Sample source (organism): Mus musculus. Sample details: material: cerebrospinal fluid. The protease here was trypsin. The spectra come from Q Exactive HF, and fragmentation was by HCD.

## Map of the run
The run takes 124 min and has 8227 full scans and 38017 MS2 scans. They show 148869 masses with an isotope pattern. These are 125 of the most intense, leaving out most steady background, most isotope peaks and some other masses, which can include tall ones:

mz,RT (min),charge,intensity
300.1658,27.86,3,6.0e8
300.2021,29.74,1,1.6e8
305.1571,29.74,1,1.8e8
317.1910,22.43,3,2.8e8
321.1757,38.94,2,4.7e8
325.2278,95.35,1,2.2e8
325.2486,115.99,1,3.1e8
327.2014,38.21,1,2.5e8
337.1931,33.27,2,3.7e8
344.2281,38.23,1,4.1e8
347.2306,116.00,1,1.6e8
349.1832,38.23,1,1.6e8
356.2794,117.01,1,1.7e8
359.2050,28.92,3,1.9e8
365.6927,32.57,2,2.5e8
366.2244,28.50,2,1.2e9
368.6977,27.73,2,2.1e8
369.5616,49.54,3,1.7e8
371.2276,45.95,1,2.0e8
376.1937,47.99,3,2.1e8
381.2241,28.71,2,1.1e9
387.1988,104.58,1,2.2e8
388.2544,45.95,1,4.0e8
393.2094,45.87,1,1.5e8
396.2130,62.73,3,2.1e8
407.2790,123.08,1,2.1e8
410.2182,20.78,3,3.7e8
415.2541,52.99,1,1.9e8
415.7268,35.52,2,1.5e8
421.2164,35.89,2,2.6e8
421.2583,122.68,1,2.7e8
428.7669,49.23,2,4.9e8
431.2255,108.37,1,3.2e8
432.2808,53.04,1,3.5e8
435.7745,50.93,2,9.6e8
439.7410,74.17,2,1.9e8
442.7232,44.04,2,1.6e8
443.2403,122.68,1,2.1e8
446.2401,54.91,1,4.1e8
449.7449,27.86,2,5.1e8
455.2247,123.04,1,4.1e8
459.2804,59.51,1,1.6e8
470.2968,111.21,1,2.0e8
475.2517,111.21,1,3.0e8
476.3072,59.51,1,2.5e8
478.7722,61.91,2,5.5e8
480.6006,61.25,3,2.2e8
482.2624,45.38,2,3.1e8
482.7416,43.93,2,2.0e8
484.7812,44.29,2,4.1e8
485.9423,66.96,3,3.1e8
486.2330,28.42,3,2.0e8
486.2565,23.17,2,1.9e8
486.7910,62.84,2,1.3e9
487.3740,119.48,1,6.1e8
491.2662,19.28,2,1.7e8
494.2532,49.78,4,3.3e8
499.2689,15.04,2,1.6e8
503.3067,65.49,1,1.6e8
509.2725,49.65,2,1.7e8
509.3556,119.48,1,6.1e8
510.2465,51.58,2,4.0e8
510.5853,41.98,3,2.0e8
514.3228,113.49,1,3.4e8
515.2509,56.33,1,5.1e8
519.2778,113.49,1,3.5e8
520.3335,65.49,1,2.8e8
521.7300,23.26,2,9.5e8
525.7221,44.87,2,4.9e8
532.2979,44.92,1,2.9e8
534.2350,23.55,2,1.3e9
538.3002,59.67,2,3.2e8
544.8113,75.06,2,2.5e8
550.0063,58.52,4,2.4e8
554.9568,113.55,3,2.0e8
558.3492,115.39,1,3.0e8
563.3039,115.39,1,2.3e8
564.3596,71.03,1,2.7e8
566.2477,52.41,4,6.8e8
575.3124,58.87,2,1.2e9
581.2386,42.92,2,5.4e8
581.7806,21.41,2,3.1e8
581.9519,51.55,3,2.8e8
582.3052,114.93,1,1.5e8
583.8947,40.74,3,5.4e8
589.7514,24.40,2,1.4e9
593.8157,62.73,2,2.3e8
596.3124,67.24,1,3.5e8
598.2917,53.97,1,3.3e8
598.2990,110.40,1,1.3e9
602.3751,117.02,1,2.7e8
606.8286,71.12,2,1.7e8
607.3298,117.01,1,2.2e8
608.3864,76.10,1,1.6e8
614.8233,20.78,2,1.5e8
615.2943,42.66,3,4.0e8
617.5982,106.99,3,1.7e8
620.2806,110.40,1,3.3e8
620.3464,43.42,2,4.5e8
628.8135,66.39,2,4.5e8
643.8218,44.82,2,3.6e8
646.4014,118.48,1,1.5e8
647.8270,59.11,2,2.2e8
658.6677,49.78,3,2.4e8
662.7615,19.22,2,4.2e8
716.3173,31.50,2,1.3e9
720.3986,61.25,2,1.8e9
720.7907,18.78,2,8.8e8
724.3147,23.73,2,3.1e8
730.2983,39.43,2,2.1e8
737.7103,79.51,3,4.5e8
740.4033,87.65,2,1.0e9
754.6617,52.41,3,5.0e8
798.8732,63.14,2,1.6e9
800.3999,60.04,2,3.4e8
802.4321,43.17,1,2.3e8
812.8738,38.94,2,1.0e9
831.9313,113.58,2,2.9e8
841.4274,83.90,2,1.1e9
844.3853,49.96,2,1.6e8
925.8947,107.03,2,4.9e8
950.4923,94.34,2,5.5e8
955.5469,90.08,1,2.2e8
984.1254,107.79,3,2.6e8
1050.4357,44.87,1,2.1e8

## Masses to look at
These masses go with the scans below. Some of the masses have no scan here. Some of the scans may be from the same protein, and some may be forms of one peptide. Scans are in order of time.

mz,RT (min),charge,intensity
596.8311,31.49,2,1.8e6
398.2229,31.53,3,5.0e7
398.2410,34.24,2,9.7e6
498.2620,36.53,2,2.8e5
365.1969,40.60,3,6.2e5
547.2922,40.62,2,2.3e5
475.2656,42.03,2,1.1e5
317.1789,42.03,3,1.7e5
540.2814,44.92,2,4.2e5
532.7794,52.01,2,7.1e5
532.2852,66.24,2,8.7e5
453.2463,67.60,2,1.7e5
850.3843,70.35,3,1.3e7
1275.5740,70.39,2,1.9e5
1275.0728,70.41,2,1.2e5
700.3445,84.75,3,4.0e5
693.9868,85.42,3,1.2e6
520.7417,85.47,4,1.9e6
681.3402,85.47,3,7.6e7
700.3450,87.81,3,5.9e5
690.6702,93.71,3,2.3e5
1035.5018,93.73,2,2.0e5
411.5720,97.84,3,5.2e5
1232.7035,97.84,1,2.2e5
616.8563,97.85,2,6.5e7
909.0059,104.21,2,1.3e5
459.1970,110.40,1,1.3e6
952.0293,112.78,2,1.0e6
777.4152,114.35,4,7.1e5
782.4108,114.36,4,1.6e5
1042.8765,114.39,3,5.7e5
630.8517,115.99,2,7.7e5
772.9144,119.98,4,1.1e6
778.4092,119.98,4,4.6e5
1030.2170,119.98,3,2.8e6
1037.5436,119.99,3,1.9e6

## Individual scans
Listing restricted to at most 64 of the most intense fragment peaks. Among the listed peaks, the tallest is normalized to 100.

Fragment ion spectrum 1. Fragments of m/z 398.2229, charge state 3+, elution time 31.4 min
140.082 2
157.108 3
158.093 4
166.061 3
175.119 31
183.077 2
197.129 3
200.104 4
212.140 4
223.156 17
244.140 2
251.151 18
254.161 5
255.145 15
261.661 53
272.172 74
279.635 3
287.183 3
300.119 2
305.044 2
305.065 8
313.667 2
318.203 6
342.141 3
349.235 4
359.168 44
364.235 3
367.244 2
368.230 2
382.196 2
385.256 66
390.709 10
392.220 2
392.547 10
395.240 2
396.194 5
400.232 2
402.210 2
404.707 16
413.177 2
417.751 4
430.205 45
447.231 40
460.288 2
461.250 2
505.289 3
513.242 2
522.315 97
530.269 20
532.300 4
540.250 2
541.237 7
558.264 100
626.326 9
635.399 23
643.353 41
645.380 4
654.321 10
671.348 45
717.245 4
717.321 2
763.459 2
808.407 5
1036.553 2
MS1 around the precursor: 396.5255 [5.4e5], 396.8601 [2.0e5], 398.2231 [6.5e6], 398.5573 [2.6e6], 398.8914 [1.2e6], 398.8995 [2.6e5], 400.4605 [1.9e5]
Peak identities:
b5: 558.264
y4: 522.315
y2: 272.172
y3: 385.256
y4++: 261.661
b4: 430.205
b6: 671.348
b3: 359.168
a6: 643.353
y1: 175.119
y5: 635.399
a5: 530.269
internal IH: 251.151
internal IH-CO: 223.156
b7++: 404.707
y2-NH3: 255.145
precursor-NH3+++: 392.547
b6-NH3: 654.321
b5-NH3: 541.237
y5++: 318.203
b7: 808.407
y2-H2O: 254.161
b7-NH3++: 396.194
internal AQ: 200.104
y7++: 417.751
y1-NH3: 158.093
internal IHI: 364.235
b3-NH3: 342.141
y1-H2O: 157.108
b5++: 279.635
y4-NH3: 505.289
a4: 402.210
precursor-H2O+++: 392.220
y3-NH3: 368.230
y3-H2O: 367.244
b5-H2O: 540.250
b4-NH3: 413.177
b2: 244.140
y6: 763.459
y9: 1036.553
b8++: 461.250
Peptide call: RSDAQIHIPR
Estimated confidence: 0.99
Source protein: Alpha-1-antitrypsin 1-4 (Serpina1d, Q00897)

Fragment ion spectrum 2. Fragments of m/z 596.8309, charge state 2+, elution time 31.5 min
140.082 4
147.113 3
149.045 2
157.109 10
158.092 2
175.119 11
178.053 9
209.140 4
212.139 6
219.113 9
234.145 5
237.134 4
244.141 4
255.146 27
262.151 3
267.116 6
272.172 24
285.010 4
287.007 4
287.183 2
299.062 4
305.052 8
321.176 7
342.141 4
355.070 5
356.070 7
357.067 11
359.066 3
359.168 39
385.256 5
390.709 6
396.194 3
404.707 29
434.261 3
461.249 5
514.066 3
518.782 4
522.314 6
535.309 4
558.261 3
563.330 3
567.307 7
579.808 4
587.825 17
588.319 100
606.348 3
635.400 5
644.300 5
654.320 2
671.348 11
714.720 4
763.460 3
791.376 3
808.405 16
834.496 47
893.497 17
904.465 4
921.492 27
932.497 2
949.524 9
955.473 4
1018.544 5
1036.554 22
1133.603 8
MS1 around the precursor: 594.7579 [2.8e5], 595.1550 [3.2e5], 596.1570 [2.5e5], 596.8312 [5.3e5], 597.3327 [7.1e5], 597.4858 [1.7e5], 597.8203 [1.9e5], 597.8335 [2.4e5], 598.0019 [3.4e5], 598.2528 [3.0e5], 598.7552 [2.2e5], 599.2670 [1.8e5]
Same neutral mass as scan 1, in a different charge state and at about the same time. Shared peaks include scan 1's b8++, y1, y2, y3, y4, y5, y6 and y9.
Peak identities:
precursor-NH3++: 588.319
y7: 834.496
b3: 359.168
b7++: 404.707
y2-NH3: 255.146
b8: 921.492
y2: 272.172
y9: 1036.554
a8: 893.497
precursor-H2O++: 587.825
b7: 808.405
b6: 671.348
y1: 175.119
y1-H2O: 157.109
y8: 949.524
y4: 522.314
y5: 635.400
y3: 385.256
b8++: 461.249
b9: 1018.544
b8-NH3: 904.465
y9++: 518.782
b3-NH3: 342.141
b2: 244.141
b7-NH3: 791.376
b5: 558.261
b7-NH3++: 396.194
y6: 763.460
y1-NH3: 158.092
b6-NH3: 654.320
y8-NH3: 932.497
Peptide call: RSDAQIHIPR
Estimated confidence: 0.99
Source protein: Alpha-1-antitrypsin 1-4 (Serpina1d, Q00897)

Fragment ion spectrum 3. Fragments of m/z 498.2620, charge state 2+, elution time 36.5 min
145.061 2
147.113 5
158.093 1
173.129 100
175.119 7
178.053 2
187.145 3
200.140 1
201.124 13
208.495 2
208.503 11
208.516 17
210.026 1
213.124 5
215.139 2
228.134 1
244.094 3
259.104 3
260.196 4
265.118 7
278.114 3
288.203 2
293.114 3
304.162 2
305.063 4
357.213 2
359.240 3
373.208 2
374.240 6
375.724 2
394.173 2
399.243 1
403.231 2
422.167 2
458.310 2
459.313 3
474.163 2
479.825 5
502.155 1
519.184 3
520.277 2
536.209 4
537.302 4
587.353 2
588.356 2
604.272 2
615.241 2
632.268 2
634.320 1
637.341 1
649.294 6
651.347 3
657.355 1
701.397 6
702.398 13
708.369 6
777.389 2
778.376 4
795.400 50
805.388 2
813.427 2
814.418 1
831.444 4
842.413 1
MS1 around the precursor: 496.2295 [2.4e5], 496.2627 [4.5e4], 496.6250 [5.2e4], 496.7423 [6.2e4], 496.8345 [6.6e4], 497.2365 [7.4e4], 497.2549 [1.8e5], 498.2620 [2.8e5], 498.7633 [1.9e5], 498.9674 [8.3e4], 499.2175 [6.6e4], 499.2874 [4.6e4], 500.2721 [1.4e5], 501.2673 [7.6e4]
Peak identities:
a2: 173.129
y7: 795.400
b2: 201.124
y6: 708.369
y3: 374.240
y1: 147.113
y7-NH3: 778.376
y2: 260.196
y4: 537.302
y5: 651.347
internal SGN: 259.104
internal NY: 278.114
y3-NH3: 357.213
b6-H2O: 604.272
y7-H2O: 777.389
internal SGNY: 422.167
y4-NH3: 520.277
internal SG: 145.061
internal NL-CO: 200.140
internal NL: 228.134
y5-NH3: 634.320
Peptide call: SISGNYNLK
Estimated confidence: 0.99
Source protein: Alpha-1-antitrypsin 1-4 (Serpina1d, Q00897)

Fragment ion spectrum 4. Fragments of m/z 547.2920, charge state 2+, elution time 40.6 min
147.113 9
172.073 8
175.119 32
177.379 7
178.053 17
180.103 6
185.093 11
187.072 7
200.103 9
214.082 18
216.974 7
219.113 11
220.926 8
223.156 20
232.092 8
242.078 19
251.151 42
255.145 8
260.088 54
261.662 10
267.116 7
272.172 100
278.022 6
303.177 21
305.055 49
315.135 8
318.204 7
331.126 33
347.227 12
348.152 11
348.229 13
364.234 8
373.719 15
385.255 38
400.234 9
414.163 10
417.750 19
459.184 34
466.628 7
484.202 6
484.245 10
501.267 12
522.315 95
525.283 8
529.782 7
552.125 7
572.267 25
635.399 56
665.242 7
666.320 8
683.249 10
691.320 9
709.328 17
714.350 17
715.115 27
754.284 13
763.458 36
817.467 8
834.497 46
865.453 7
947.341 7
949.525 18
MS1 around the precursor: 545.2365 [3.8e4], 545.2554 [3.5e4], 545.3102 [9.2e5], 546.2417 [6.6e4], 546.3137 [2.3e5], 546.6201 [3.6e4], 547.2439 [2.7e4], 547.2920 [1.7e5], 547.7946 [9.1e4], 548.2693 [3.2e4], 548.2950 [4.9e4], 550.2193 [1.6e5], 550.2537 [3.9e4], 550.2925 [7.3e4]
Compared with scan 1, this peptide measures about 99.08 Da lighter. Recurring here: that scan's y2, y3, y4, y4++, y5, y5++, y6 and y7++. Shifted by that mass: that scan's b3 to 260.088 (b2 here), b4 to 331.126 (b3 here), b5 to 459.184 (b4 here), b6 to 572.267 (b5 here), b7 to 709.328 (b6 here).
Peak identities:
y2: 272.172
y4: 522.315
y5: 635.399
b2: 260.088
y7: 834.497
internal IH: 251.151
y3: 385.255
y6: 763.458
b4: 459.184
b3: 331.126
y1: 175.119
b5: 572.267
internal IH-CO: 223.156
b2-H2O: 242.078
y7++: 417.750
y8: 949.525
b6: 709.328
y6-NH3++: 373.719
y4++: 261.662
internal AQ: 200.103
b6-H2O: 691.320
internal IHI: 364.234
y2-NH3: 255.145
a2: 232.092
y7-NH3: 817.467
internal DA: 187.072
y5++: 318.204
Peptide call: [Carbamidomethyl]-SDAQIHIPR
Estimated confidence: 0.90
Source protein: Alpha-1-antitrypsin 1-4 (Serpina1d, Q00897)

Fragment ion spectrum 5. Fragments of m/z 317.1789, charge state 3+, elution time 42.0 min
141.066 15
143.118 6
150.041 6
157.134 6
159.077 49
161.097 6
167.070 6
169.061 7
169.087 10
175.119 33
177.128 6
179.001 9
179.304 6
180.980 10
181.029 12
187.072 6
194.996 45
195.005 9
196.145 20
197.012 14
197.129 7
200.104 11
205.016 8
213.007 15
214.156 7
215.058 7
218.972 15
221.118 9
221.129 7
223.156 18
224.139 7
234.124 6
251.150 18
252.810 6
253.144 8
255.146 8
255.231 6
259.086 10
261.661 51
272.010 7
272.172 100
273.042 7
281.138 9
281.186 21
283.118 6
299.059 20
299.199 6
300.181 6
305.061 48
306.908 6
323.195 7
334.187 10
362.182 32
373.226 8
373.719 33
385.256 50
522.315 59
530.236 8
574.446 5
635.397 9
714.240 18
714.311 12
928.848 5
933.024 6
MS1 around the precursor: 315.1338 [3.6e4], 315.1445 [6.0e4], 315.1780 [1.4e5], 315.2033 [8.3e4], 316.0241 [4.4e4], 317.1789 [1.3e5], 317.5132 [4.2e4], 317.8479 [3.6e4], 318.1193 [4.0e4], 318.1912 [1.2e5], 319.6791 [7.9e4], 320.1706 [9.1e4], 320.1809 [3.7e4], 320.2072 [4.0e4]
Against scan 4, this peptide measures about 144.05 Da lighter. Shared peaks include that scan's y1, y2, y3, y4, y4++ and y5. Moved by the same mass: scan 4's b3 to 187.072 (b2 here).
Peak identities:
y2: 272.172
y4: 522.315
y4++: 261.661
y3: 385.256
a2: 159.077
y1: 175.119
y6-NH3++: 373.719
internal IH-CO: 223.156
internal IH: 251.150
internal AQ: 200.104
y5: 635.397
y2-NH3: 255.146
b2-H2O: 169.061
b2: 187.072
Peptide call: DAQIHIPR
Estimated confidence: 0.99
Source protein: Alpha-1-antitrypsin 1-4 (Serpina1d, Q00897)

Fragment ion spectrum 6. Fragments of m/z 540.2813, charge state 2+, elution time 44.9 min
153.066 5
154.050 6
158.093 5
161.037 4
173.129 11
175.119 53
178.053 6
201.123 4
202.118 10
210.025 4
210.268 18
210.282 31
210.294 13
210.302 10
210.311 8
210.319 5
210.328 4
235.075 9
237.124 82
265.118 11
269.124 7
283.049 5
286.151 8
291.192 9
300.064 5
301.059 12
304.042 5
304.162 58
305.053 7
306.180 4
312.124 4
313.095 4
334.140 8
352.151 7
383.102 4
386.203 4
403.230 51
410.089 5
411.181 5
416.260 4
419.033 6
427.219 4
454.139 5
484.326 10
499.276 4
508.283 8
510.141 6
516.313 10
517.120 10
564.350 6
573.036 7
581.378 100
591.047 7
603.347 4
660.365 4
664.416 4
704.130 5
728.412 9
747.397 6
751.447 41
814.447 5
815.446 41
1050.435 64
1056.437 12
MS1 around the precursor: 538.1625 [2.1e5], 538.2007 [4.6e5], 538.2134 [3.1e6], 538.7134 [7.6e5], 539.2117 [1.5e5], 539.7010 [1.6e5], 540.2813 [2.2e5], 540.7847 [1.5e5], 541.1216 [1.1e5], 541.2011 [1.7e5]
Peak identities:
y5: 581.378
a2: 237.124
y1: 175.119
y7: 815.446
y7-CH4SO: 751.447
b2: 265.118
y4: 484.326
y5++: 291.192
y6: 728.412
b3-H2O: 334.140
precursor-CH4SO++: 508.283
b3: 352.151
y5-NH3: 564.350
y1-NH3: 158.093
y6-CH4SO: 664.416
Peptide call: TYSM[Oxidation]PPIVR
Estimated confidence: 0.99
Source protein: Alpha-1-antitrypsin 1-4 (Serpina1d, Q00897)

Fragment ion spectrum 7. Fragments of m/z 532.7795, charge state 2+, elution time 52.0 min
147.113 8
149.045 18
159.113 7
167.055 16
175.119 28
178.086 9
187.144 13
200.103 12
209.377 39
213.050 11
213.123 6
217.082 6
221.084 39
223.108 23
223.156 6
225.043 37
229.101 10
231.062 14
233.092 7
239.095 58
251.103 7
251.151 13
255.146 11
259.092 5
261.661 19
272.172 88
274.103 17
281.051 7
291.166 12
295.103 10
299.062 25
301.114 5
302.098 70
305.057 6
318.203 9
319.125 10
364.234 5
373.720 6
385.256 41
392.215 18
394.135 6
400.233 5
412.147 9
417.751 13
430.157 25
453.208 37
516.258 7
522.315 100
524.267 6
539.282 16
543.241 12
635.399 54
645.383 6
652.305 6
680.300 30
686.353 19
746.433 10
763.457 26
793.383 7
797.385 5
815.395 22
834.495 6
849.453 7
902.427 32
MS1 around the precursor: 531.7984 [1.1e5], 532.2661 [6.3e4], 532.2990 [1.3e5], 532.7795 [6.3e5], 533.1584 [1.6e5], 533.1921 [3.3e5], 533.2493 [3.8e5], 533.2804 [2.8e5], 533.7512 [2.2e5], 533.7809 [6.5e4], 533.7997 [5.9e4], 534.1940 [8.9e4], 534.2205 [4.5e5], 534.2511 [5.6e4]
Relative to scan 4, this peptide measures about 29.03 Da lighter. Recurring here: that scan's y3, y4, y4++, y5, y5++, y6, y7 and y7++. Shifted by that mass: scan 4's b2 to 231.062, b3 to 302.098, b4 to 430.157, b5 to 543.241, b6 to 680.300.
Peak identities:
y4: 522.315
y2: 272.172
b3: 302.098
y5: 635.399
y3: 385.256
b6: 680.300
y1: 175.119
y6: 763.457
b4: 430.157
y4++: 261.661
a3: 274.103
b2: 231.062
y7++: 417.751
internal IH: 251.151
b5: 543.241
internal AQ: 200.103
b2-H2O: 213.050
y2-NH3: 255.146
y6-NH3: 746.433
b4-H2O: 412.147
y5++: 318.203
b7: 793.383
internal IH-CO: 223.156
a6: 652.305
precursor-NH3++: 524.267
y6-NH3++: 373.720
y7: 834.495
internal IHI: 364.234
Peptide call: [Formyl]-SDAQIHIPR
Estimated confidence: 0.75
Competing matches: S[Formyl]DAQIHIPR - 0.15
Localization is not certain.
Source protein: Alpha-1-antitrypsin 1-4 (Serpina1d, Q00897)

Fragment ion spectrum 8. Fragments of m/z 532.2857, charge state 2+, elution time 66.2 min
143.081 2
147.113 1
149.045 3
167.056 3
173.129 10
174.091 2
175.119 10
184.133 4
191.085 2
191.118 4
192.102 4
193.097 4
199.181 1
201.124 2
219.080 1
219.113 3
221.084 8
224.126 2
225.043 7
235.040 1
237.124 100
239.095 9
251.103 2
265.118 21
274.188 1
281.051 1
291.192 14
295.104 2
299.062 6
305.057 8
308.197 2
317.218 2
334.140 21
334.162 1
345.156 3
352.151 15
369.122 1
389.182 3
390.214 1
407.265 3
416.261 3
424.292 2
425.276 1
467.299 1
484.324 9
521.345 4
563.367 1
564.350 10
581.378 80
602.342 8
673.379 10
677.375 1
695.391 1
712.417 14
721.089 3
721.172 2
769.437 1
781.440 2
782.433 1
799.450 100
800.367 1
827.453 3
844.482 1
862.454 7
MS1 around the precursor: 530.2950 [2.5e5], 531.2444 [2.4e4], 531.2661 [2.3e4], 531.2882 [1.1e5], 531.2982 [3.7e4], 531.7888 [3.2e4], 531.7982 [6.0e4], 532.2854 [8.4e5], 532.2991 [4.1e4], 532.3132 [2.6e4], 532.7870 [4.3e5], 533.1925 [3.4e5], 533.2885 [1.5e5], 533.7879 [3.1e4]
Relative to scan 6, the neutral mass is about 15.99 Da lighter. Recurring here: scan 6's b2, b3, y1, y4, y5 and y5++. Moved by the same mass: that scan's y6 to 712.417, y7 to 799.450.
Peak identities:
y7: 799.450
a2: 237.124
y5: 581.378
b2: 265.118
b3-H2O: 334.140
b3: 352.151
y6: 712.417
y5++: 291.192
y5-NH3: 564.350
y1: 175.119
y4: 484.324
internal PPIV: 407.265
internal PPI: 308.197
internal YS: 251.103
internal SM-CO: 191.085
y7-H2O: 781.440
internal SM: 219.080
y4-NH3: 467.299
y2: 274.188
y6-NH3: 695.391
Peptide call: TYSMPPIVR
Estimated confidence: 0.99
Source protein: Alpha-1-antitrypsin 1-4 (Serpina1d, Q00897)

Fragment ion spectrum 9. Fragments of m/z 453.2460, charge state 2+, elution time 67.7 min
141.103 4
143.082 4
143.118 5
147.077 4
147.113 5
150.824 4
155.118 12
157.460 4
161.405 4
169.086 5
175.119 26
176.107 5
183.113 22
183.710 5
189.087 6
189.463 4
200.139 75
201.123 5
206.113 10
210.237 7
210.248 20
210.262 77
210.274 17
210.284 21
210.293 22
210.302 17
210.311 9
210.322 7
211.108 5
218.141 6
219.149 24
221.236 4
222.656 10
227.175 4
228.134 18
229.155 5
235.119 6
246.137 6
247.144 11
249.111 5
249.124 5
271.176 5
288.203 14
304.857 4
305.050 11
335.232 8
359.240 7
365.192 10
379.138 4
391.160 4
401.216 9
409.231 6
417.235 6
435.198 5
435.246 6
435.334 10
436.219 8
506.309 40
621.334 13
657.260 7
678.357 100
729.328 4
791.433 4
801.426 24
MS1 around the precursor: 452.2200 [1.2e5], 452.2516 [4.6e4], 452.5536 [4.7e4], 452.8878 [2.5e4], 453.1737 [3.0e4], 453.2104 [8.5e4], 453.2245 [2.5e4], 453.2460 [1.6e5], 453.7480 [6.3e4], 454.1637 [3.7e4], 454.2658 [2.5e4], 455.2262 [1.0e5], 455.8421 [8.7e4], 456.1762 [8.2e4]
Peak identities:
y6: 678.357
a2: 200.139
y4: 506.309
y1: 175.119
b2: 228.134
y2: 288.203
y5: 621.334
y3: 359.240
y2-NH3: 271.176
b2-NH3: 211.108
internal GDFA: 391.160
Peptide call: NLGDFALR
Estimated confidence: 0.50
Competing matches: NLGDFAIR - 0.50
I/L variants: identical fragment masses.
Source protein: Alpha-1-antitrypsin 1-4 (Serpina1d, Q00897)

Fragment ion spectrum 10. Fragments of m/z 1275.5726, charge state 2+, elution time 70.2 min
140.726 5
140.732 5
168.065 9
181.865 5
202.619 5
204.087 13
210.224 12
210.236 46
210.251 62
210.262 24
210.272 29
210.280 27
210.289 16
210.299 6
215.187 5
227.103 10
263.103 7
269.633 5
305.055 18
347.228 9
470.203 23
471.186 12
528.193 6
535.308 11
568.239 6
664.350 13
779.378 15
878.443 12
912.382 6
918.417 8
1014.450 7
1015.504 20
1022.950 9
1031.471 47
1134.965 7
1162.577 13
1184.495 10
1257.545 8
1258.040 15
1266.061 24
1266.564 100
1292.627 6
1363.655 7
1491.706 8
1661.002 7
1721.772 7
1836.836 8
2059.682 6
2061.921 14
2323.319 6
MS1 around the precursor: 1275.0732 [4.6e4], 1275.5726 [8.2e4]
Peak identities:
precursor-NH3++: 1266.564
y18++: 1031.471
precursor-H2O++: 1266.061
b4-H2O: 470.203
y9: 1015.504
y7: 779.378
y18: 2061.921
y10: 1162.577
y6: 664.350
b4-NH3: 471.186
y8: 878.443
y5: 535.308
internal PE: 227.103
y3: 347.228
y18-NH3++: 1022.950
y13: 1491.706
y16++: 918.417
internal FD: 263.103
y15: 1721.772
b5-NH3: 568.239
Peptide call: QPFDPENTEEAEFHVDESTTVK as its M+1 isotope
Estimated confidence: 0.99
Source protein: Alpha-1-antitrypsin 1-4 (Serpina1d, Q00897)

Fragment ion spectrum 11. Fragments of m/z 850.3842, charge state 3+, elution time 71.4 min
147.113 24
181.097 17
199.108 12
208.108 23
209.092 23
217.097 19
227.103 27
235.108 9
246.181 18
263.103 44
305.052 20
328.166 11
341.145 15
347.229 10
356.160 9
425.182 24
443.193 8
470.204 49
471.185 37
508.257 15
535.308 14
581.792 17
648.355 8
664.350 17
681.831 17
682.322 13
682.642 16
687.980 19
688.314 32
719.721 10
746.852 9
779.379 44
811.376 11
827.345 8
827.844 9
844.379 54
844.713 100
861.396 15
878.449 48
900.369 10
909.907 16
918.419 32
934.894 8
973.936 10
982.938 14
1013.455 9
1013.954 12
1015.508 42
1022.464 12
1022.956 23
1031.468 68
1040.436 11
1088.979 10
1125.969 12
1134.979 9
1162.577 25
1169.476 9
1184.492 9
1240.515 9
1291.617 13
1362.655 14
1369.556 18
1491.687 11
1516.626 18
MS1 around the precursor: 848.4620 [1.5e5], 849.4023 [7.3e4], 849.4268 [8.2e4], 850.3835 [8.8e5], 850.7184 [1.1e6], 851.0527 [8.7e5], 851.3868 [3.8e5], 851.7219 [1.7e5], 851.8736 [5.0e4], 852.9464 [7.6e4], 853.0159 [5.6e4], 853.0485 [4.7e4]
Peak identities:
precursor-NH3+++: 844.713
y18++: 1031.468
precursor-H2O+++: 844.379
b4-H2O: 470.204
y8: 878.449
y7: 779.379
internal FD: 263.103
y9: 1015.508
b4-NH3: 471.185
y16++: 918.419
internal PE: 227.103
y10: 1162.577
y1: 147.113
b2-H2O: 208.108
y18-NH3++: 1022.956
b2-NH3: 209.092
b13-H2O: 1516.626
y2: 246.181
b12-H2O: 1369.556
y10++: 581.792
y6: 664.350
y12++: 681.831
y16-NH3++: 909.907
internal PEN: 341.145
y9++: 508.257
y15++: 861.396
y12: 1362.655
y5: 535.308
y17++: 982.938
y11: 1291.617
internal PE-CO: 199.108
y18-H2O++: 1022.464
b9-H2O: 1040.436
y13: 1491.687
y3: 347.229
y17-H2O++: 973.936
y19++: 1088.979
b10-H2O: 1169.476
internal FD-CO: 235.108
b14-NH3++: 827.844
b11-H2O: 1240.515
b3-NH3: 356.160
b14-H2O++: 827.345
b16-NH3++: 934.894
Peptide call: QPFDPENTEEAEFHVDESTTVK
Estimated confidence: 0.99
Source protein: Alpha-1-antitrypsin 1-4 (Serpina1d, Q00897)

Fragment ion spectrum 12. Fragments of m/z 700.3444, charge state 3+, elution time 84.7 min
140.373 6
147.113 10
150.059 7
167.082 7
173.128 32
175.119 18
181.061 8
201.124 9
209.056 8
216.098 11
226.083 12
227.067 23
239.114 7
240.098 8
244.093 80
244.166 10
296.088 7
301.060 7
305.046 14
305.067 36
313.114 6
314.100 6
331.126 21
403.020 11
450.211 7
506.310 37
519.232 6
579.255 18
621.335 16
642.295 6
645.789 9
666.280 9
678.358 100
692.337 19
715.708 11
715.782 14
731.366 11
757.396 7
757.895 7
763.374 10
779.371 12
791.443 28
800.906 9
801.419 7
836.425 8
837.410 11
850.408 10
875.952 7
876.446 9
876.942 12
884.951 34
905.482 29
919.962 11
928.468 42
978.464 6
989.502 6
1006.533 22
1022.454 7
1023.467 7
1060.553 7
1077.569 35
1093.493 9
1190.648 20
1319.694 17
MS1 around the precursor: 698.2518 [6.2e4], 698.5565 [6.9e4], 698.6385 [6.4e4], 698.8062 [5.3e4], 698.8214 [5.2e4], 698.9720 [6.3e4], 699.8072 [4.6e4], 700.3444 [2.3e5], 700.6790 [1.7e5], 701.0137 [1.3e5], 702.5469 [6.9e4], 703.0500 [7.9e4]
Peak identities:
y6: 678.358
b2: 244.093
y17++: 928.468
y4: 506.310
y10: 1077.569
y16++: 884.951
y8: 905.482
y7: 791.443
b2-NH3: 227.067
y9: 1006.533
b3: 331.126
y11: 1190.648
internal PASH[Carbamidomethyl]EI: 692.337
y1: 175.119
internal PASH[Carbamidomethyl]E: 579.255
y12: 1319.694
y5: 621.335
b2-H2O: 226.083
y16-NH3++ isotope: 876.942
a2: 216.098
y17-NH3++: 919.962
b12-H2O++: 645.789
b10: 1093.493
y16-NH3++: 876.446
y14++: 800.906
y15++: 836.425
y16-H2O++: 875.952
y13++ isotope: 757.895
internal PASH[Carbamidomethyl]: 450.211
y10-NH3: 1060.553
b9: 1022.454
y13++: 757.396
b3-NH3: 314.100
b3-H2O: 313.114
y9-NH3: 989.502
Peptide call: DQSPASH[Carbamidomethyl]EIATNLGDFALR
Estimated confidence: 0.45
Competing matches: DQSPASH[Carbamidomethyl]EIATNLGDFAIR - 0.45
I/L variants: identical fragment masses.
Source protein: Alpha-1-antitrypsin 1-4 (Serpina1d, Q00897)

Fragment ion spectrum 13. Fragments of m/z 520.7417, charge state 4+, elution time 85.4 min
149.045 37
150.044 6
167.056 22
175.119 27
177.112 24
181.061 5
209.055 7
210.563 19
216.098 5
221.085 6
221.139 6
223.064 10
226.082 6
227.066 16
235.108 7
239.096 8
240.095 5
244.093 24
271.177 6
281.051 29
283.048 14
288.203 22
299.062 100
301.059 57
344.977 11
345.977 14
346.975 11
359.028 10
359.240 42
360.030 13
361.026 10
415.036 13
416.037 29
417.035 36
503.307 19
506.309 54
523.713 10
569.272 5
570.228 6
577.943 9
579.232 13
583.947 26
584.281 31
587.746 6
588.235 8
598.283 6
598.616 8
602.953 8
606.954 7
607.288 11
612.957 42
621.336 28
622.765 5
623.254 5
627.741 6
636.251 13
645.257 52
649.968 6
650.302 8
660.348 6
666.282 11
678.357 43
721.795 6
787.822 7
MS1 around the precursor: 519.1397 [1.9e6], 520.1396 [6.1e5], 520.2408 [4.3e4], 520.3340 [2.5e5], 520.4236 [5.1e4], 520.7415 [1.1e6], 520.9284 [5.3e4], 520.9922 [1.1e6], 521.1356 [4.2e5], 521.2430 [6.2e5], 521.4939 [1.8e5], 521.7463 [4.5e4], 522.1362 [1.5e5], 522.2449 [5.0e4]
Peak identities:
y4: 506.309
b12++: 645.257
y6: 678.357
y17+++: 612.957
y3: 359.240
y16+++ isotope: 584.281
y5: 621.336
y1: 175.119
y16+++: 583.947
b2: 244.093
y2: 288.203
b2-NH3: 227.066
b11-H2O++: 579.232
b12-H2O++: 636.251
b11++: 588.235
b15++: 787.822
b2-H2O: 226.082
y6-H2O: 660.348
b14-NH3++: 721.795
y2-NH3: 271.177
a2: 216.098
Peptide call: DQSPASHEIATNLGDFALR with a calcium ion in place of two protons (+37.947 Da); the site is not settled
Estimated confidence: 0.45
Competing matches: DQSPASHEIATNLGDFAIR with a calcium ion in place of two protons (+37.947 Da); the site is not settled - 0.45
I/L variants: identical fragment masses.
Source protein: Alpha-1-antitrypsin 1-4 (Serpina1d, Q00897)

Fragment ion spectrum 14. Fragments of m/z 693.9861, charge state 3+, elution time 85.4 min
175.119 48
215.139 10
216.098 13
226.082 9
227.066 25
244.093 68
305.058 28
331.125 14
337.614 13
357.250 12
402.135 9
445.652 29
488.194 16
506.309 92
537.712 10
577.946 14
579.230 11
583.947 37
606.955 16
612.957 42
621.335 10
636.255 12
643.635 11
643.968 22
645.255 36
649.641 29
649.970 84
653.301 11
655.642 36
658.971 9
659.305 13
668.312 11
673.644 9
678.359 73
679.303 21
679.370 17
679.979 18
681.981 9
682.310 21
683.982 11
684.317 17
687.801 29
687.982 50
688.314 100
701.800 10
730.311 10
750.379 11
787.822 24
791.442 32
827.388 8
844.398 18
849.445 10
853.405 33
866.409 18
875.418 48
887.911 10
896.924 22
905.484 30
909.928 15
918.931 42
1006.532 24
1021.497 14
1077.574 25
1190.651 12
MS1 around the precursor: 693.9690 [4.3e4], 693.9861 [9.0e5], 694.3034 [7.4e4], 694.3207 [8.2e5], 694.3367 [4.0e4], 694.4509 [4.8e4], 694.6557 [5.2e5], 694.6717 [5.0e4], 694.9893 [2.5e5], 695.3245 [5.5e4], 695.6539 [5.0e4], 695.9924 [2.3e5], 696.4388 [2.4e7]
Peak identities:
precursor-NH3+++: 688.314
y4: 506.309
y6: 678.359
b2: 244.093
precursor-H2O+++: 687.982
y1: 175.119
y16++: 875.418
y17+++: 612.957
y17++: 918.931
y16+++: 583.947
b12++: 645.255
y18+++: 655.642
y7: 791.442
y8: 905.484
b8++: 445.652
internal HE[Cation:Ca]: 305.058
y10: 1077.574
b2-NH3: 227.066
b15++: 787.822
y9: 1006.532
y16-H2O++: 866.409
y17-H2O++: 909.928
b3: 331.125
a2: 216.098
y11: 1190.651
b12-H2O++: 636.255
b11-H2O++: 579.230
b10++: 537.712
b13++: 701.800
y5: 621.335
b14++: 730.311
b2-H2O: 226.082
Peptide call: DQSPASHEIATNLGDFALR, carrying a calcium ion in place of two protons (+37.947 Da) at an undetermined site
Estimated confidence: 0.45
Competing matches: DQSPASHEIATNLGDFAIR + a calcium ion in place of two protons (+37.947 Da) (site open) - 0.45
I/L variants: identical fragment masses.
Source protein: Alpha-1-antitrypsin 1-4 (Serpina1d, Q00897)

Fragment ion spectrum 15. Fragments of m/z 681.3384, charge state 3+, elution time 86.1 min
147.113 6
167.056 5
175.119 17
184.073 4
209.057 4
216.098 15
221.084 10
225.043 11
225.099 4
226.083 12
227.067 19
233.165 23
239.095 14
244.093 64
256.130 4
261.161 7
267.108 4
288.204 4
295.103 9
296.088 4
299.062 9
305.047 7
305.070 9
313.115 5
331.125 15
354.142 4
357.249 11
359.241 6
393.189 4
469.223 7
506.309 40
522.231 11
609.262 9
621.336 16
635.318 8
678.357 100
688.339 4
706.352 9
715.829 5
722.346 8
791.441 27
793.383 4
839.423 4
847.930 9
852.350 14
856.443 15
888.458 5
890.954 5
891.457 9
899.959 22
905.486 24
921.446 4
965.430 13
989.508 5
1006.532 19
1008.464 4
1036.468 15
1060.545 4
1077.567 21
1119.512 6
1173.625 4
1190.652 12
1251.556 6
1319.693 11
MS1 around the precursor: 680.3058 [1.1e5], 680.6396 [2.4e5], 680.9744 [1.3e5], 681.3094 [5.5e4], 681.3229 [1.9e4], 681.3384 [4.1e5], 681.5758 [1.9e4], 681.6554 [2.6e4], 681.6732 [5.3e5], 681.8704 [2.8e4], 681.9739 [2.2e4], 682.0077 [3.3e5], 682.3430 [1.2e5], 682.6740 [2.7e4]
Peak identities:
y6: 678.357
b2: 244.093
y4: 506.309
y7: 791.441
y8: 905.486
y17++: 899.959
y10: 1077.567
y9: 1006.532
b2-NH3: 227.067
y1: 175.119
y5: 621.336
a2: 216.098
b3: 331.125
y16++: 856.443
b10: 1036.468
b8: 852.350
b9: 965.430
y11: 1190.652
b2-H2O: 226.083
internal PASHE: 522.231
y12: 1319.693
y17-H2O++ isotope: 891.457
y16-NH3++: 847.930
internal PASHEI: 635.318
y3: 359.241
b11-H2O: 1119.512
b12: 1251.556
y9-NH3: 989.508
y17-H2O++: 890.954
y8-NH3: 888.458
b3-H2O: 313.115
y11-NH3: 1173.625
internal SHE: 354.142
internal PASH: 393.189
y2: 288.204
internal SPA: 256.130
internal HE: 267.108
y10-NH3: 1060.545
internal SH: 225.099
Peptide call: DQSPASHEIATNLGDFALR
Estimated confidence: 0.50
Competing matches: DQSPASHEIATNLGDFAIR - 0.50
I/L variants: identical fragment masses.
Source protein: Alpha-1-antitrypsin 1-4 (Serpina1d, Q00897)

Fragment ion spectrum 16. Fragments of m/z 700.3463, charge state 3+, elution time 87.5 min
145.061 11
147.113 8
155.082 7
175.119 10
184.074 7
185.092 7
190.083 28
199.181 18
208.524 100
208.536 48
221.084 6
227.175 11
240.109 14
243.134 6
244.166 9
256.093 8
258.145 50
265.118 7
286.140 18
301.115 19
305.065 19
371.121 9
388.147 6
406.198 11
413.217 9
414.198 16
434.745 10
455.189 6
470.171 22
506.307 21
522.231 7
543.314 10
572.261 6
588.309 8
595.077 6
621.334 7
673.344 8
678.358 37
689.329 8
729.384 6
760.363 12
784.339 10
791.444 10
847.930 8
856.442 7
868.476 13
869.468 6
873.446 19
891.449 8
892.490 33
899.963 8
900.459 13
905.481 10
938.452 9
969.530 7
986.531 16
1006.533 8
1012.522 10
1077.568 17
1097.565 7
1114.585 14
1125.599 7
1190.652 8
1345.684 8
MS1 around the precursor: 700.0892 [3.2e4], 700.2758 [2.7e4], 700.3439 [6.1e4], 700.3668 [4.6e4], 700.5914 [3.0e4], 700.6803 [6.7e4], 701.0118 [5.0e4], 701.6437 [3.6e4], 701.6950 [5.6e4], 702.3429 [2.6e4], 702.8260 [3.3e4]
Peak identities:
y6: 678.358
y4: 506.307
b2: 301.115
internal LGD: 286.140
y10: 1077.568
y17++ isotope: 900.459
a1: 145.061
y8: 905.481
y7: 791.444
y1: 175.119
b3-NH3: 371.121
y9: 1006.533
y16-NH3++: 847.930
y17++: 899.963
y17-NH3++: 891.449
y11: 1190.652
internal PASHE: 522.231
y5: 621.334
y16++: 856.442
b3: 388.147
b8++: 455.189
Peptide call: [Carbamidomethyl]-DQSPASHEIATNLGDFALR
Estimated confidence: 0.35
Competing matches: [Carbamidomethyl]-DQSPASHEIATNLGDFAIR - 0.35; none of these - 0.30
I/L variants: identical fragment masses.
Source protein: Alpha-1-antitrypsin 1-4 (Serpina1d, Q00897), if the peptide is right

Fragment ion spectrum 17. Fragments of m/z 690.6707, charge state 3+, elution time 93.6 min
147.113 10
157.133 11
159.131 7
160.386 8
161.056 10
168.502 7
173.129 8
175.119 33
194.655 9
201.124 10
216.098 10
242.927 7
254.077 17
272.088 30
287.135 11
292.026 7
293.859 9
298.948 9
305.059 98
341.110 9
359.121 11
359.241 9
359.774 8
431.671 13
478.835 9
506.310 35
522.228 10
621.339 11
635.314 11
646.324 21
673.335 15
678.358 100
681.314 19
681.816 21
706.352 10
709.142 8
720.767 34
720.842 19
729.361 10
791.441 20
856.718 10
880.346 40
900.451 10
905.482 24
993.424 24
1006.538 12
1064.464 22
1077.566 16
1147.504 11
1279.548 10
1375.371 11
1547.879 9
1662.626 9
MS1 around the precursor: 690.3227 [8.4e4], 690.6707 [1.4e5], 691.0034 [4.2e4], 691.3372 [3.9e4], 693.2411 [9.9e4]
Peak identities:
y6: 678.358
b8: 880.346
y4: 506.310
y1: 175.119
b2: 272.088
b9: 993.424
y8: 905.482
b10: 1064.464
y7: 791.441
b2-H2O: 254.077
y10: 1077.566
b8-H2O++: 431.671
y9: 1006.538
b3: 359.121
y5: 621.339
internal ATN: 287.135
b11-H2O: 1147.504
internal PASHEI: 635.314
internal QS: 216.098
internal PASHE: 522.228
b12: 1279.548
y3: 359.241
b3-H2O: 341.110
Peptide call: [Formyl]-DQSPASHEIATNLGDFALR
Estimated confidence: 0.45
Competing matches: [Formyl]-DQSPASHEIATNLGDFAIR - 0.45; none of these - 0.10
I/L variants: identical fragment masses.
Source protein: Alpha-1-antitrypsin 1-4 (Serpina1d, Q00897)

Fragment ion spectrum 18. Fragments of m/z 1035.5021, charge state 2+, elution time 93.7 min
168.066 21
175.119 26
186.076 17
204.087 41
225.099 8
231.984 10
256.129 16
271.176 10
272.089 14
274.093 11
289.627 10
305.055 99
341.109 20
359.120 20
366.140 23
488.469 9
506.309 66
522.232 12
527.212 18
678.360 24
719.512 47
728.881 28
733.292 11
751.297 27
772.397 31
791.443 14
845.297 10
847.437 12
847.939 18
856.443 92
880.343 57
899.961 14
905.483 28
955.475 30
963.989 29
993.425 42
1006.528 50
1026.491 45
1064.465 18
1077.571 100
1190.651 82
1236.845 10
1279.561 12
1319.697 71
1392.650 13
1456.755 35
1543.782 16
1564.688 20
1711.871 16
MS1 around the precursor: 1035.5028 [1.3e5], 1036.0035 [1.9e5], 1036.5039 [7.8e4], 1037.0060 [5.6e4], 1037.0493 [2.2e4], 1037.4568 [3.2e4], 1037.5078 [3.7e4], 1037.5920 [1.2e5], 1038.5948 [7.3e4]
Peak identities:
y10: 1077.571
y16++: 856.443
y11: 1190.651
y12: 1319.697
y4: 506.309
b8: 880.343
y9: 1006.528
precursor-H2O++: 1026.491
b9: 993.425
y13: 1456.755
y14++: 772.397
y18-NH3++: 955.475
y18++: 963.989
y13++: 728.881
y8: 905.483
b7: 751.297
y1: 175.119
y6: 678.360
b3-H2O: 341.109
b3: 359.120
b15: 1564.688
b10: 1064.465
b5: 527.212
y16-NH3++: 847.939
internal SPA: 256.129
y14: 1543.782
y16: 1711.871
y7: 791.443
y17++: 899.961
b2: 272.089
b13: 1392.650
y16-H2O++: 847.437
internal PASHE: 522.232
b12: 1279.561
b7-H2O: 733.292
y2-NH3: 271.176
internal SH: 225.099
Peptide call: [Formyl]-DQSPASHEIATNLGDFALR
Estimated confidence: 0.40
Competing matches: [Formyl]-DQSPASHEIATNLGDFAIR - 0.40; none of these - 0.20
I/L variants: identical fragment masses.
Source protein: Alpha-1-antitrypsin 1-4 (Serpina1d, Q00897)

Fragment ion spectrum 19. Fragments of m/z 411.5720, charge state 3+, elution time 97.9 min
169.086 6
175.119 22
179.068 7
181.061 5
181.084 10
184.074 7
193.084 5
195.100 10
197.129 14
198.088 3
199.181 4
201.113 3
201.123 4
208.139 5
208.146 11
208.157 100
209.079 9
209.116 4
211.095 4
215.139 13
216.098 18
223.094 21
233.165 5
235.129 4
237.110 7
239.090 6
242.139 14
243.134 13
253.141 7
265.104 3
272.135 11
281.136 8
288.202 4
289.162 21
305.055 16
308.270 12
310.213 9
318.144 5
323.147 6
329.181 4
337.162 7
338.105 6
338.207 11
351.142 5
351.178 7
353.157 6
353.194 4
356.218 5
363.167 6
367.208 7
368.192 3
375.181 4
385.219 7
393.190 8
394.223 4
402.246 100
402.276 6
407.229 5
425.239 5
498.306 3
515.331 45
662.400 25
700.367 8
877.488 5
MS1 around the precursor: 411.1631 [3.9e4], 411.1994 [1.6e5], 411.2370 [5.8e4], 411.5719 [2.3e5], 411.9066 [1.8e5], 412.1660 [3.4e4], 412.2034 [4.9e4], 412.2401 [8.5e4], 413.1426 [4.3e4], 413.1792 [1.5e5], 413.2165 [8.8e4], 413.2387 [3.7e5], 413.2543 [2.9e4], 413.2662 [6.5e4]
Peak identities:
y3: 402.246
y4: 515.331
y5: 662.400
y1: 175.119
y2: 289.162
internal SQ: 216.098
b2: 243.134
a2: 215.139
b3-H2O: 338.207
y2-NH3: 272.135
b6-H2O: 700.367
y3-NH3: 385.219
internal SQF: 363.167
y7: 877.488
b4-H2O: 425.239
b3: 356.218
internal IS: 201.123
internal ISQ: 329.181
internal SQ-H2O: 198.088
y4-NH3: 498.306
Peptide call: ELISQFLLNR
Estimated confidence: 0.99
Source protein: Alpha-1-antitrypsin 1-4 (Serpina1d, Q00897)

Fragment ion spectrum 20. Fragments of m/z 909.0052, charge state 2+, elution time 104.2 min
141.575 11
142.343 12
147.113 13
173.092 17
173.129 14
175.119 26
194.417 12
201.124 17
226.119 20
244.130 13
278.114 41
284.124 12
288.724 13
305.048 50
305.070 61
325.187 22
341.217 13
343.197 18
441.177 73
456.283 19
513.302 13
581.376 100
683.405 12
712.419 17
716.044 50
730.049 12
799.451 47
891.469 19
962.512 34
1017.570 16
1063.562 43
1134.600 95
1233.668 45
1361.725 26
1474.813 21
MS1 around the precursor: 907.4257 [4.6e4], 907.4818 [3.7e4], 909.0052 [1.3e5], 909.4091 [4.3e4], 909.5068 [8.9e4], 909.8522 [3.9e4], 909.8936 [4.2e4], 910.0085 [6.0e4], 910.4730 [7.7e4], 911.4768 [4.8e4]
Compared with scan 8, this peptide measures about 753.44 Da heavier. Recurring here: scan 8's y1, y5, y6 and y7.
Peak identities:
y5: 581.376
y10: 1134.600
y7: 799.451
y11: 1233.668
y9: 1063.562
y8: 962.512
y1: 175.119
y12: 1361.725
b4-H2O: 325.187
y13: 1474.813
b3-H2O: 226.119
b5: 456.283
b4: 343.197
y6: 712.419
internal TV: 201.124
internal AT: 173.092
internal TV-CO: 173.129
internal VLQ: 341.217
b3: 244.130
b7: 683.405
Peptide call: AATVLQVATYSMPPIVR
Estimated confidence: 0.99
Source protein: Alpha-1-antitrypsin 1-4 (Serpina1d, Q00897)

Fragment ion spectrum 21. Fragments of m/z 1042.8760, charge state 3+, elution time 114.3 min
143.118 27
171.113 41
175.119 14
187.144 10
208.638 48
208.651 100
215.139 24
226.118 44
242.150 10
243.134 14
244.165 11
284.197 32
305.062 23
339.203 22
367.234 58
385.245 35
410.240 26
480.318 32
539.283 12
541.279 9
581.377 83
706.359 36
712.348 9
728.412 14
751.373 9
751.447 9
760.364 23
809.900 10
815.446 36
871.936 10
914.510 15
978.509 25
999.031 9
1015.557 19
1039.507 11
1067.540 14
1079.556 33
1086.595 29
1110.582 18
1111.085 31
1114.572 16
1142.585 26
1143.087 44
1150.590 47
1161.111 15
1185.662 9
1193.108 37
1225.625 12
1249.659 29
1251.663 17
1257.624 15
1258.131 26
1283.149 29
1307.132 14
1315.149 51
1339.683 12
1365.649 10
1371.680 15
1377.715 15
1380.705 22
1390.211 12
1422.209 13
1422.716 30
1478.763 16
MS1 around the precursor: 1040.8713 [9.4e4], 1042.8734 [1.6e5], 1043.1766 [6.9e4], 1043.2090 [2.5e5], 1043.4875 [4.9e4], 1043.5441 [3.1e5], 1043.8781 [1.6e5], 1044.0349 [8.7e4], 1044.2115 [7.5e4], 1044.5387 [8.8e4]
Against scan 6, the neutral mass is about 2047.06 Da heavier. The peaks in common include scan 6's y1, y5, y6 and y7.
Peak identities:
y5: 581.377
b4-H2O: 367.234
y25++: 1315.149
y10: 1150.590
y22++ isotope: 1143.087
b2: 171.113
y23++: 1193.108
y7: 815.446
b4: 385.245
y9: 1079.556
b5-H2O: 480.318
b3: 284.197
y22-CH4SO++ isotope: 1111.085
y27++ isotope: 1422.716
y10-CH4SO: 1086.595
y11: 1249.659
y25-CH4SO++: 1283.149
a2: 143.118
y24++ isotope: 1258.131
y22++: 1142.585
y8: 978.509
internal LT: 215.139
y9-CH4SO: 1015.557
y22-CH4SO++: 1110.582
y28++: 1478.763
y12: 1377.715
y24++: 1257.624
y8-CH4SO: 914.510
y23-CH4SO++: 1161.111
y26++: 1371.680
y1: 175.119
y6: 728.412
y27++: 1422.209
y24-CH4SO++: 1225.625
y27-CH4SO++: 1390.211
y26-CH4SO++: 1339.683
internal LT-CO: 187.144
internal LQ: 242.150
b14: 1365.649
y7-CH4SO: 751.447
y11-CH4SO: 1185.662
Peptide call: AVLTIDETGTEAAAATVLQVATYSM[Oxidation]PPIVR plus a sodium ion in place of a proton (+21.982 Da), site not determined
Estimated confidence: 0.90
Source protein: Alpha-1-antitrypsin 1-4 (Serpina1d, Q00897)

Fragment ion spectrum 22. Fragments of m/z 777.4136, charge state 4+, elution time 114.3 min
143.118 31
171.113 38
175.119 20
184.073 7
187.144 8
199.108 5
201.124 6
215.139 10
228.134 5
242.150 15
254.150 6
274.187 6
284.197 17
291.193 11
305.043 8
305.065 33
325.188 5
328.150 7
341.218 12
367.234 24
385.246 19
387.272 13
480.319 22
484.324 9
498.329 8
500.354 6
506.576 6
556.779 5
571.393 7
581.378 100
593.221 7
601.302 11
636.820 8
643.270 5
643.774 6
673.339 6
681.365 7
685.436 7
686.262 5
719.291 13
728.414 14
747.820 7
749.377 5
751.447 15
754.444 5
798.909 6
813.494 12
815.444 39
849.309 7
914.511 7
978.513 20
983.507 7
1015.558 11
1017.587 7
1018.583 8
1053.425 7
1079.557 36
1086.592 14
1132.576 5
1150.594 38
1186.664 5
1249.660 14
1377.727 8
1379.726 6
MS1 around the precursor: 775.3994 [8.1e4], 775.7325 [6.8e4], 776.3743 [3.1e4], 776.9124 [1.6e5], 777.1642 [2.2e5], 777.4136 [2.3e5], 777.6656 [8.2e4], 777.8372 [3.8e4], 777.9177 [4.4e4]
Peak identities:
y5: 581.378
y7: 815.444
y10: 1150.594
b2: 171.113
y9: 1079.557
a2: 143.118
b4-H2O: 367.234
b5-H2O: 480.319
y1: 175.119
y8: 978.513
b4: 385.246
b3: 284.197
internal LQ: 242.150
y7-CH4SO: 751.447
y10-CH4SO: 1086.592
y11: 1249.660
y6: 728.414
y3: 387.272
internal VLQ: 341.218
y5++: 291.193
y9-CH4SO: 1015.558
internal LT: 215.139
y4: 484.324
internal LT-CO: 187.144
y12: 1377.727
b5: 498.329
b10-H2O: 983.507
y8-CH4SO: 914.511
y2: 274.187
internal TV: 201.124
y10-H2O: 1132.576
internal QV: 228.134
Peptide call: AVLTIDETGTEAAAATVLQVATYSM[Oxidation]PPIVR as its M+2 isotope
Estimated confidence: 0.99
Source protein: Alpha-1-antitrypsin 1-4 (Serpina1d, Q00897)

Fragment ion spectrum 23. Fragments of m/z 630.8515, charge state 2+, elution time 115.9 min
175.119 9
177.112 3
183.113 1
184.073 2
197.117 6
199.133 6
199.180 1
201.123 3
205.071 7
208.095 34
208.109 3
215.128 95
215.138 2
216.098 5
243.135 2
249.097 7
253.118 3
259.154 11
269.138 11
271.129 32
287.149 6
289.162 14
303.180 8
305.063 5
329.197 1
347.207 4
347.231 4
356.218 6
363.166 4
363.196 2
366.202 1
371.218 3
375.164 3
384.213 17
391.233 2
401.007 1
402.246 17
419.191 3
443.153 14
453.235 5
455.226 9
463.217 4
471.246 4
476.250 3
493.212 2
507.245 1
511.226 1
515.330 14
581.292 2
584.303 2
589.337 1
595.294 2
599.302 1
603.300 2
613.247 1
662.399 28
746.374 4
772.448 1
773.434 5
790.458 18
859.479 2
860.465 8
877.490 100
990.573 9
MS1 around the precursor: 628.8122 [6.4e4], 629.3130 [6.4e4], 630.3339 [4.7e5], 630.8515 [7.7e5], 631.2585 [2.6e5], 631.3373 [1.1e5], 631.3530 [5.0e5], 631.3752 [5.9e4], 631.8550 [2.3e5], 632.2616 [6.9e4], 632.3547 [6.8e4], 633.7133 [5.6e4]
Against scan 19, the neutral mass is about 27.99 Da heavier. Recurring here: scan 19's y1, y2, y3, y4, y5 and y7. Shifted by that mass: scan 19's b2 to 271.129, b3 to 384.213.
Peak identities:
y7: 877.490
b2: 271.129
y5: 662.399
y6: 790.458
y3: 402.246
b3: 384.213
y4: 515.330
y2: 289.162
y8: 990.573
y1: 175.119
y7-NH3: 860.465
a3: 356.218
b4-H2O: 453.235
internal SQ: 216.098
y6-NH3: 773.434
internal SQF: 363.166
b6: 746.374
b4: 471.246
internal IS: 201.123
b2-H2O: 253.118
internal ISQF: 476.250
b5-H2O: 581.292
y7-H2O: 859.479
a2: 243.135
internal IS-H2O: 183.113
b3-H2O: 366.202
b5: 599.302
Peptide call: [Formyl]-ELISQFLLNR
Estimated confidence: 0.85
Competing matches: none of these - 0.15
Source protein: Alpha-1-antitrypsin 1-4 (Serpina1d, Q00897)

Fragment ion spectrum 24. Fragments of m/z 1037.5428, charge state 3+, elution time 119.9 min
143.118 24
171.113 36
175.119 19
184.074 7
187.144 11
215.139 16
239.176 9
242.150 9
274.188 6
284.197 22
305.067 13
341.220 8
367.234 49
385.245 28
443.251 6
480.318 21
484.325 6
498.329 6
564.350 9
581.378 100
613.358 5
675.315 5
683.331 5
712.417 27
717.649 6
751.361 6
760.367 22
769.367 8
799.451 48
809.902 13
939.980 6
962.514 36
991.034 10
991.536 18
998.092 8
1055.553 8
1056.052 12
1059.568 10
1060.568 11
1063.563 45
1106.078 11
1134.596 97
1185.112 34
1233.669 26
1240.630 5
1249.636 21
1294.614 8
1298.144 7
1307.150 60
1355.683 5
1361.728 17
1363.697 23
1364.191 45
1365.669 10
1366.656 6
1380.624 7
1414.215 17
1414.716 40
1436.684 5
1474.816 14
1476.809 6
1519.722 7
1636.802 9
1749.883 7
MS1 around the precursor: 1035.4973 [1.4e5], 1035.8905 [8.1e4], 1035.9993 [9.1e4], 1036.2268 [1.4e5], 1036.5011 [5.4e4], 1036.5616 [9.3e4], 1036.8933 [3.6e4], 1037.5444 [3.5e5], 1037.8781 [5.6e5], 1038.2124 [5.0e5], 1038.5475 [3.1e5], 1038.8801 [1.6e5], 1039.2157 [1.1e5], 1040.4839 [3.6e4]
Compared with scan 21, the neutral mass is about 16.00 Da lighter. Shared peaks include that scan's b2, b3, b4, y1 and y5. Moved by the same mass: scan 21's y6 to 712.417, y7 to 799.451, y8 to 962.514, y9 to 1063.563, y10 to 1134.596.
Peak identities:
y5: 581.378
y10: 1134.596
y25++: 1307.150
b4-H2O: 367.234
y7: 799.451
y9: 1063.563
y26++ isotope: 1364.191
y27++ isotope: 1414.716
y8: 962.514
b2: 171.113
y23++: 1185.112
b4: 385.245
y6: 712.417
y11: 1233.669
a2: 143.118
y26++: 1363.697
b3: 284.197
b5-H2O: 480.318
y24++: 1249.636
y1: 175.119
y27++: 1414.215
y12: 1361.728
internal LT: 215.139
y13: 1474.816
y20++ isotope: 1056.052
y21++: 1106.078
internal LT-CO: 187.144
y5-NH3: 564.350
b17: 1636.802
internal LQ: 242.150
y20++: 1055.553
internal VLQ: 341.220
b13: 1294.614
y25-H2O++: 1298.144
b16-H2O: 1519.722
b18: 1749.883
y2: 274.188
y4: 484.325
b5: 498.329
internal LTID: 443.251
b15: 1436.684
y24-H2O++: 1240.630
b6: 613.358
Peptide call: AVLTIDETGTEAAAATVLQVATYSMPPIVR with a sodium ion in place of a proton (+21.982 Da); the site is not settled
Estimated confidence: 0.90
Source protein: Alpha-1-antitrypsin 1-4 (Serpina1d, Q00897)

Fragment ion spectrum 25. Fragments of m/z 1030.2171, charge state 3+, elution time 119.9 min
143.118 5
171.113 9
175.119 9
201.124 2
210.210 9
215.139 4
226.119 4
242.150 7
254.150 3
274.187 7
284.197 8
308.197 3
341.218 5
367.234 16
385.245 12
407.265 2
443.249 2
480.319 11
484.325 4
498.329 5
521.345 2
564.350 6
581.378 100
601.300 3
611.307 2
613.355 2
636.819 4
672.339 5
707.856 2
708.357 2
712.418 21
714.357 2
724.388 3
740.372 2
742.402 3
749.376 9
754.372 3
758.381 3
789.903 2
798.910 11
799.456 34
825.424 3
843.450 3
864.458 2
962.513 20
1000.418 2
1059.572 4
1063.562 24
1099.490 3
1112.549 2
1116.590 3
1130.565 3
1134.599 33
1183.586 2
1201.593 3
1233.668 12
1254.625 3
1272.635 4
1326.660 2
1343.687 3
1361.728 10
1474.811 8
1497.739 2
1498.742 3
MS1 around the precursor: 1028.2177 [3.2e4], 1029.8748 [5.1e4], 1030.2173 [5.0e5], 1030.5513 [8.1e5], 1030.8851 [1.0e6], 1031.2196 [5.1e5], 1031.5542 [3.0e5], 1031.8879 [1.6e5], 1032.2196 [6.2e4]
Against scan 24, this peptide measures about 21.98 Da lighter. Recurring here: that scan's y6, y7, y8, y9, y10, y11, y12 and y13. Shifted by that mass: that scan's b13 to 1272.635.
Peak identities:
y5: 581.378
y7: 799.456
y10: 1134.599
y9: 1063.562
y6: 712.418
y8: 962.513
b4-H2O: 367.234
b4: 385.245
y11: 1233.668
b5-H2O: 480.319
y12: 1361.728
b2: 171.113
y1: 175.119
b3: 284.197
y13: 1474.811
y2: 274.187
internal LQ: 242.150
y5-NH3: 564.350
b5: 498.329
internal VLQ: 341.218
a2: 143.118
y4: 484.325
b13: 1272.635
internal LT: 215.139
b13-H2O: 1254.625
b7: 742.402
b8: 843.450
b11: 1130.565
b7-H2O: 724.388
y10-H2O: 1116.590
internal PPI: 308.197
b12: 1201.593
b16-H2O isotope: 1498.742
b6: 613.355
b16-H2O: 1497.739
b11-H2O: 1112.549
b12-H2O: 1183.586
internal LTID: 443.249
internal TV: 201.124
internal PPIV: 407.265
Peptide call: AVLTIDETGTEAAAATVLQVATYSMPPIVR
Estimated confidence: 0.99
Source protein: Alpha-1-antitrypsin 1-4 (Serpina1d, Q00897)

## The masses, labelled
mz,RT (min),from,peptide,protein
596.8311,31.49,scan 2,RSDAQIHIPR,Serpina1d
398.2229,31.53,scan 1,RSDAQIHIPR,Serpina1d
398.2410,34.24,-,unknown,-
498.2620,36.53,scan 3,SISGNYNLK,Serpina1d
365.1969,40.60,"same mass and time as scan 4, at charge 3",[Carbamidomethyl]-SDAQIHIPR,Serpina1d
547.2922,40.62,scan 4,[Carbamidomethyl]-SDAQIHIPR,Serpina1d
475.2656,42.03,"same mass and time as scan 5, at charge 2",DAQIHIPR,Serpina1d
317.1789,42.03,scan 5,DAQIHIPR,Serpina1d
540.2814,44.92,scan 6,TYSM[Oxidation]PPIVR,Serpina1d
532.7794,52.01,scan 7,[Formyl]-SDAQIHIPR (site uncertain),Serpina1d
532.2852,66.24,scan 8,TYSMPPIVR,Serpina1d
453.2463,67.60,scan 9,NLGDFALR (I or L uncertain),Serpina1d
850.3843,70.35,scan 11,QPFDPENTEEAEFHVDESTTVK,Serpina1d
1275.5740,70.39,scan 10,QPFDPENTEEAEFHVDESTTVK as its M+1 isotope,Serpina1d
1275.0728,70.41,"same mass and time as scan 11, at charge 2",QPFDPENTEEAEFHVDESTTVK,Serpina1d
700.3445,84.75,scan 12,DQSPASH[Carbamidomethyl]EIATNLGDFALR (I or L uncertain),Serpina1d
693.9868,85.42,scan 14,"DQSPASHEIATNLGDFALR plus a calcium ion in place of two protons (+37.947 Da), site not determined (I or L uncertain)",Serpina1d
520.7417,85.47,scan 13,DQSPASHEIATNLGDFALR with a calcium ion in place of two protons (+37.947 Da) (unlocalised) (I or L uncertain),Serpina1d
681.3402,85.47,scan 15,DQSPASHEIATNLGDFALR (I or L uncertain),Serpina1d
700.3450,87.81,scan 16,[Carbamidomethyl]-DQSPASHEIATNLGDFALR (only a guess),"Serpina1d, if the peptide is right"
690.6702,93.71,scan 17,[Formyl]-DQSPASHEIATNLGDFALR (I or L uncertain),Serpina1d
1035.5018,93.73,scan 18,[Formyl]-DQSPASHEIATNLGDFALR (I or L uncertain),Serpina1d
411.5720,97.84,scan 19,ELISQFLLNR,Serpina1d
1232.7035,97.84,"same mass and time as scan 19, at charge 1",ELISQFLLNR,Serpina1d
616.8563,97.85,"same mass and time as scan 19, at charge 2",ELISQFLLNR,Serpina1d
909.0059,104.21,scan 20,AATVLQVATYSMPPIVR,Serpina1d
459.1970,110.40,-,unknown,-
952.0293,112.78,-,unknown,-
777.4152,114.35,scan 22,AVLTIDETGTEAAAATVLQVATYSM[Oxidation]PPIVR as its M+2 isotope,Serpina1d
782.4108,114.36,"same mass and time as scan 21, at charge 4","AVLTIDETGTEAAAATVLQVATYSM[Oxidation]PPIVR, carrying a sodium ion in place of a proton (+21.982 Da) at an undetermined site",Serpina1d
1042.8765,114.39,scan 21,"AVLTIDETGTEAAAATVLQVATYSM[Oxidation]PPIVR plus a sodium ion in place of a proton (+21.982 Da), site not determined",Serpina1d
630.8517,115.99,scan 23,[Formyl]-ELISQFLLNR,Serpina1d
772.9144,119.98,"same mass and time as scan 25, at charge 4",AVLTIDETGTEAAAATVLQVATYSMPPIVR,Serpina1d
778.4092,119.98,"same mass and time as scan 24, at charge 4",AVLTIDETGTEAAAATVLQVATYSMPPIVR with a sodium ion in place of a proton (+21.982 Da); the site is not settled,Serpina1d
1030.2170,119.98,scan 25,AVLTIDETGTEAAAATVLQVATYSMPPIVR,Serpina1d
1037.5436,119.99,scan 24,AVLTIDETGTEAAAATVLQVATYSMPPIVR with a sodium ion in place of a proton (+21.982 Da) (unlocalised),Serpina1d

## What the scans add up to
- Scans 1, 2, 3, 4, 5, 6, 7, 8, 9, 10, 11, 12, 13, 14, 15, 17, 18, 19, 20, 21, 22, 23, 24 and 25: 11 peptides of Alpha-1-antitrypsin 1-4 (Serpina1d, Q00897). These scans cover residues 36-54, 214-235, 288-297, 299-308, 310-318 and 355-384 of its 413 residues. Scan 16 may belong here too.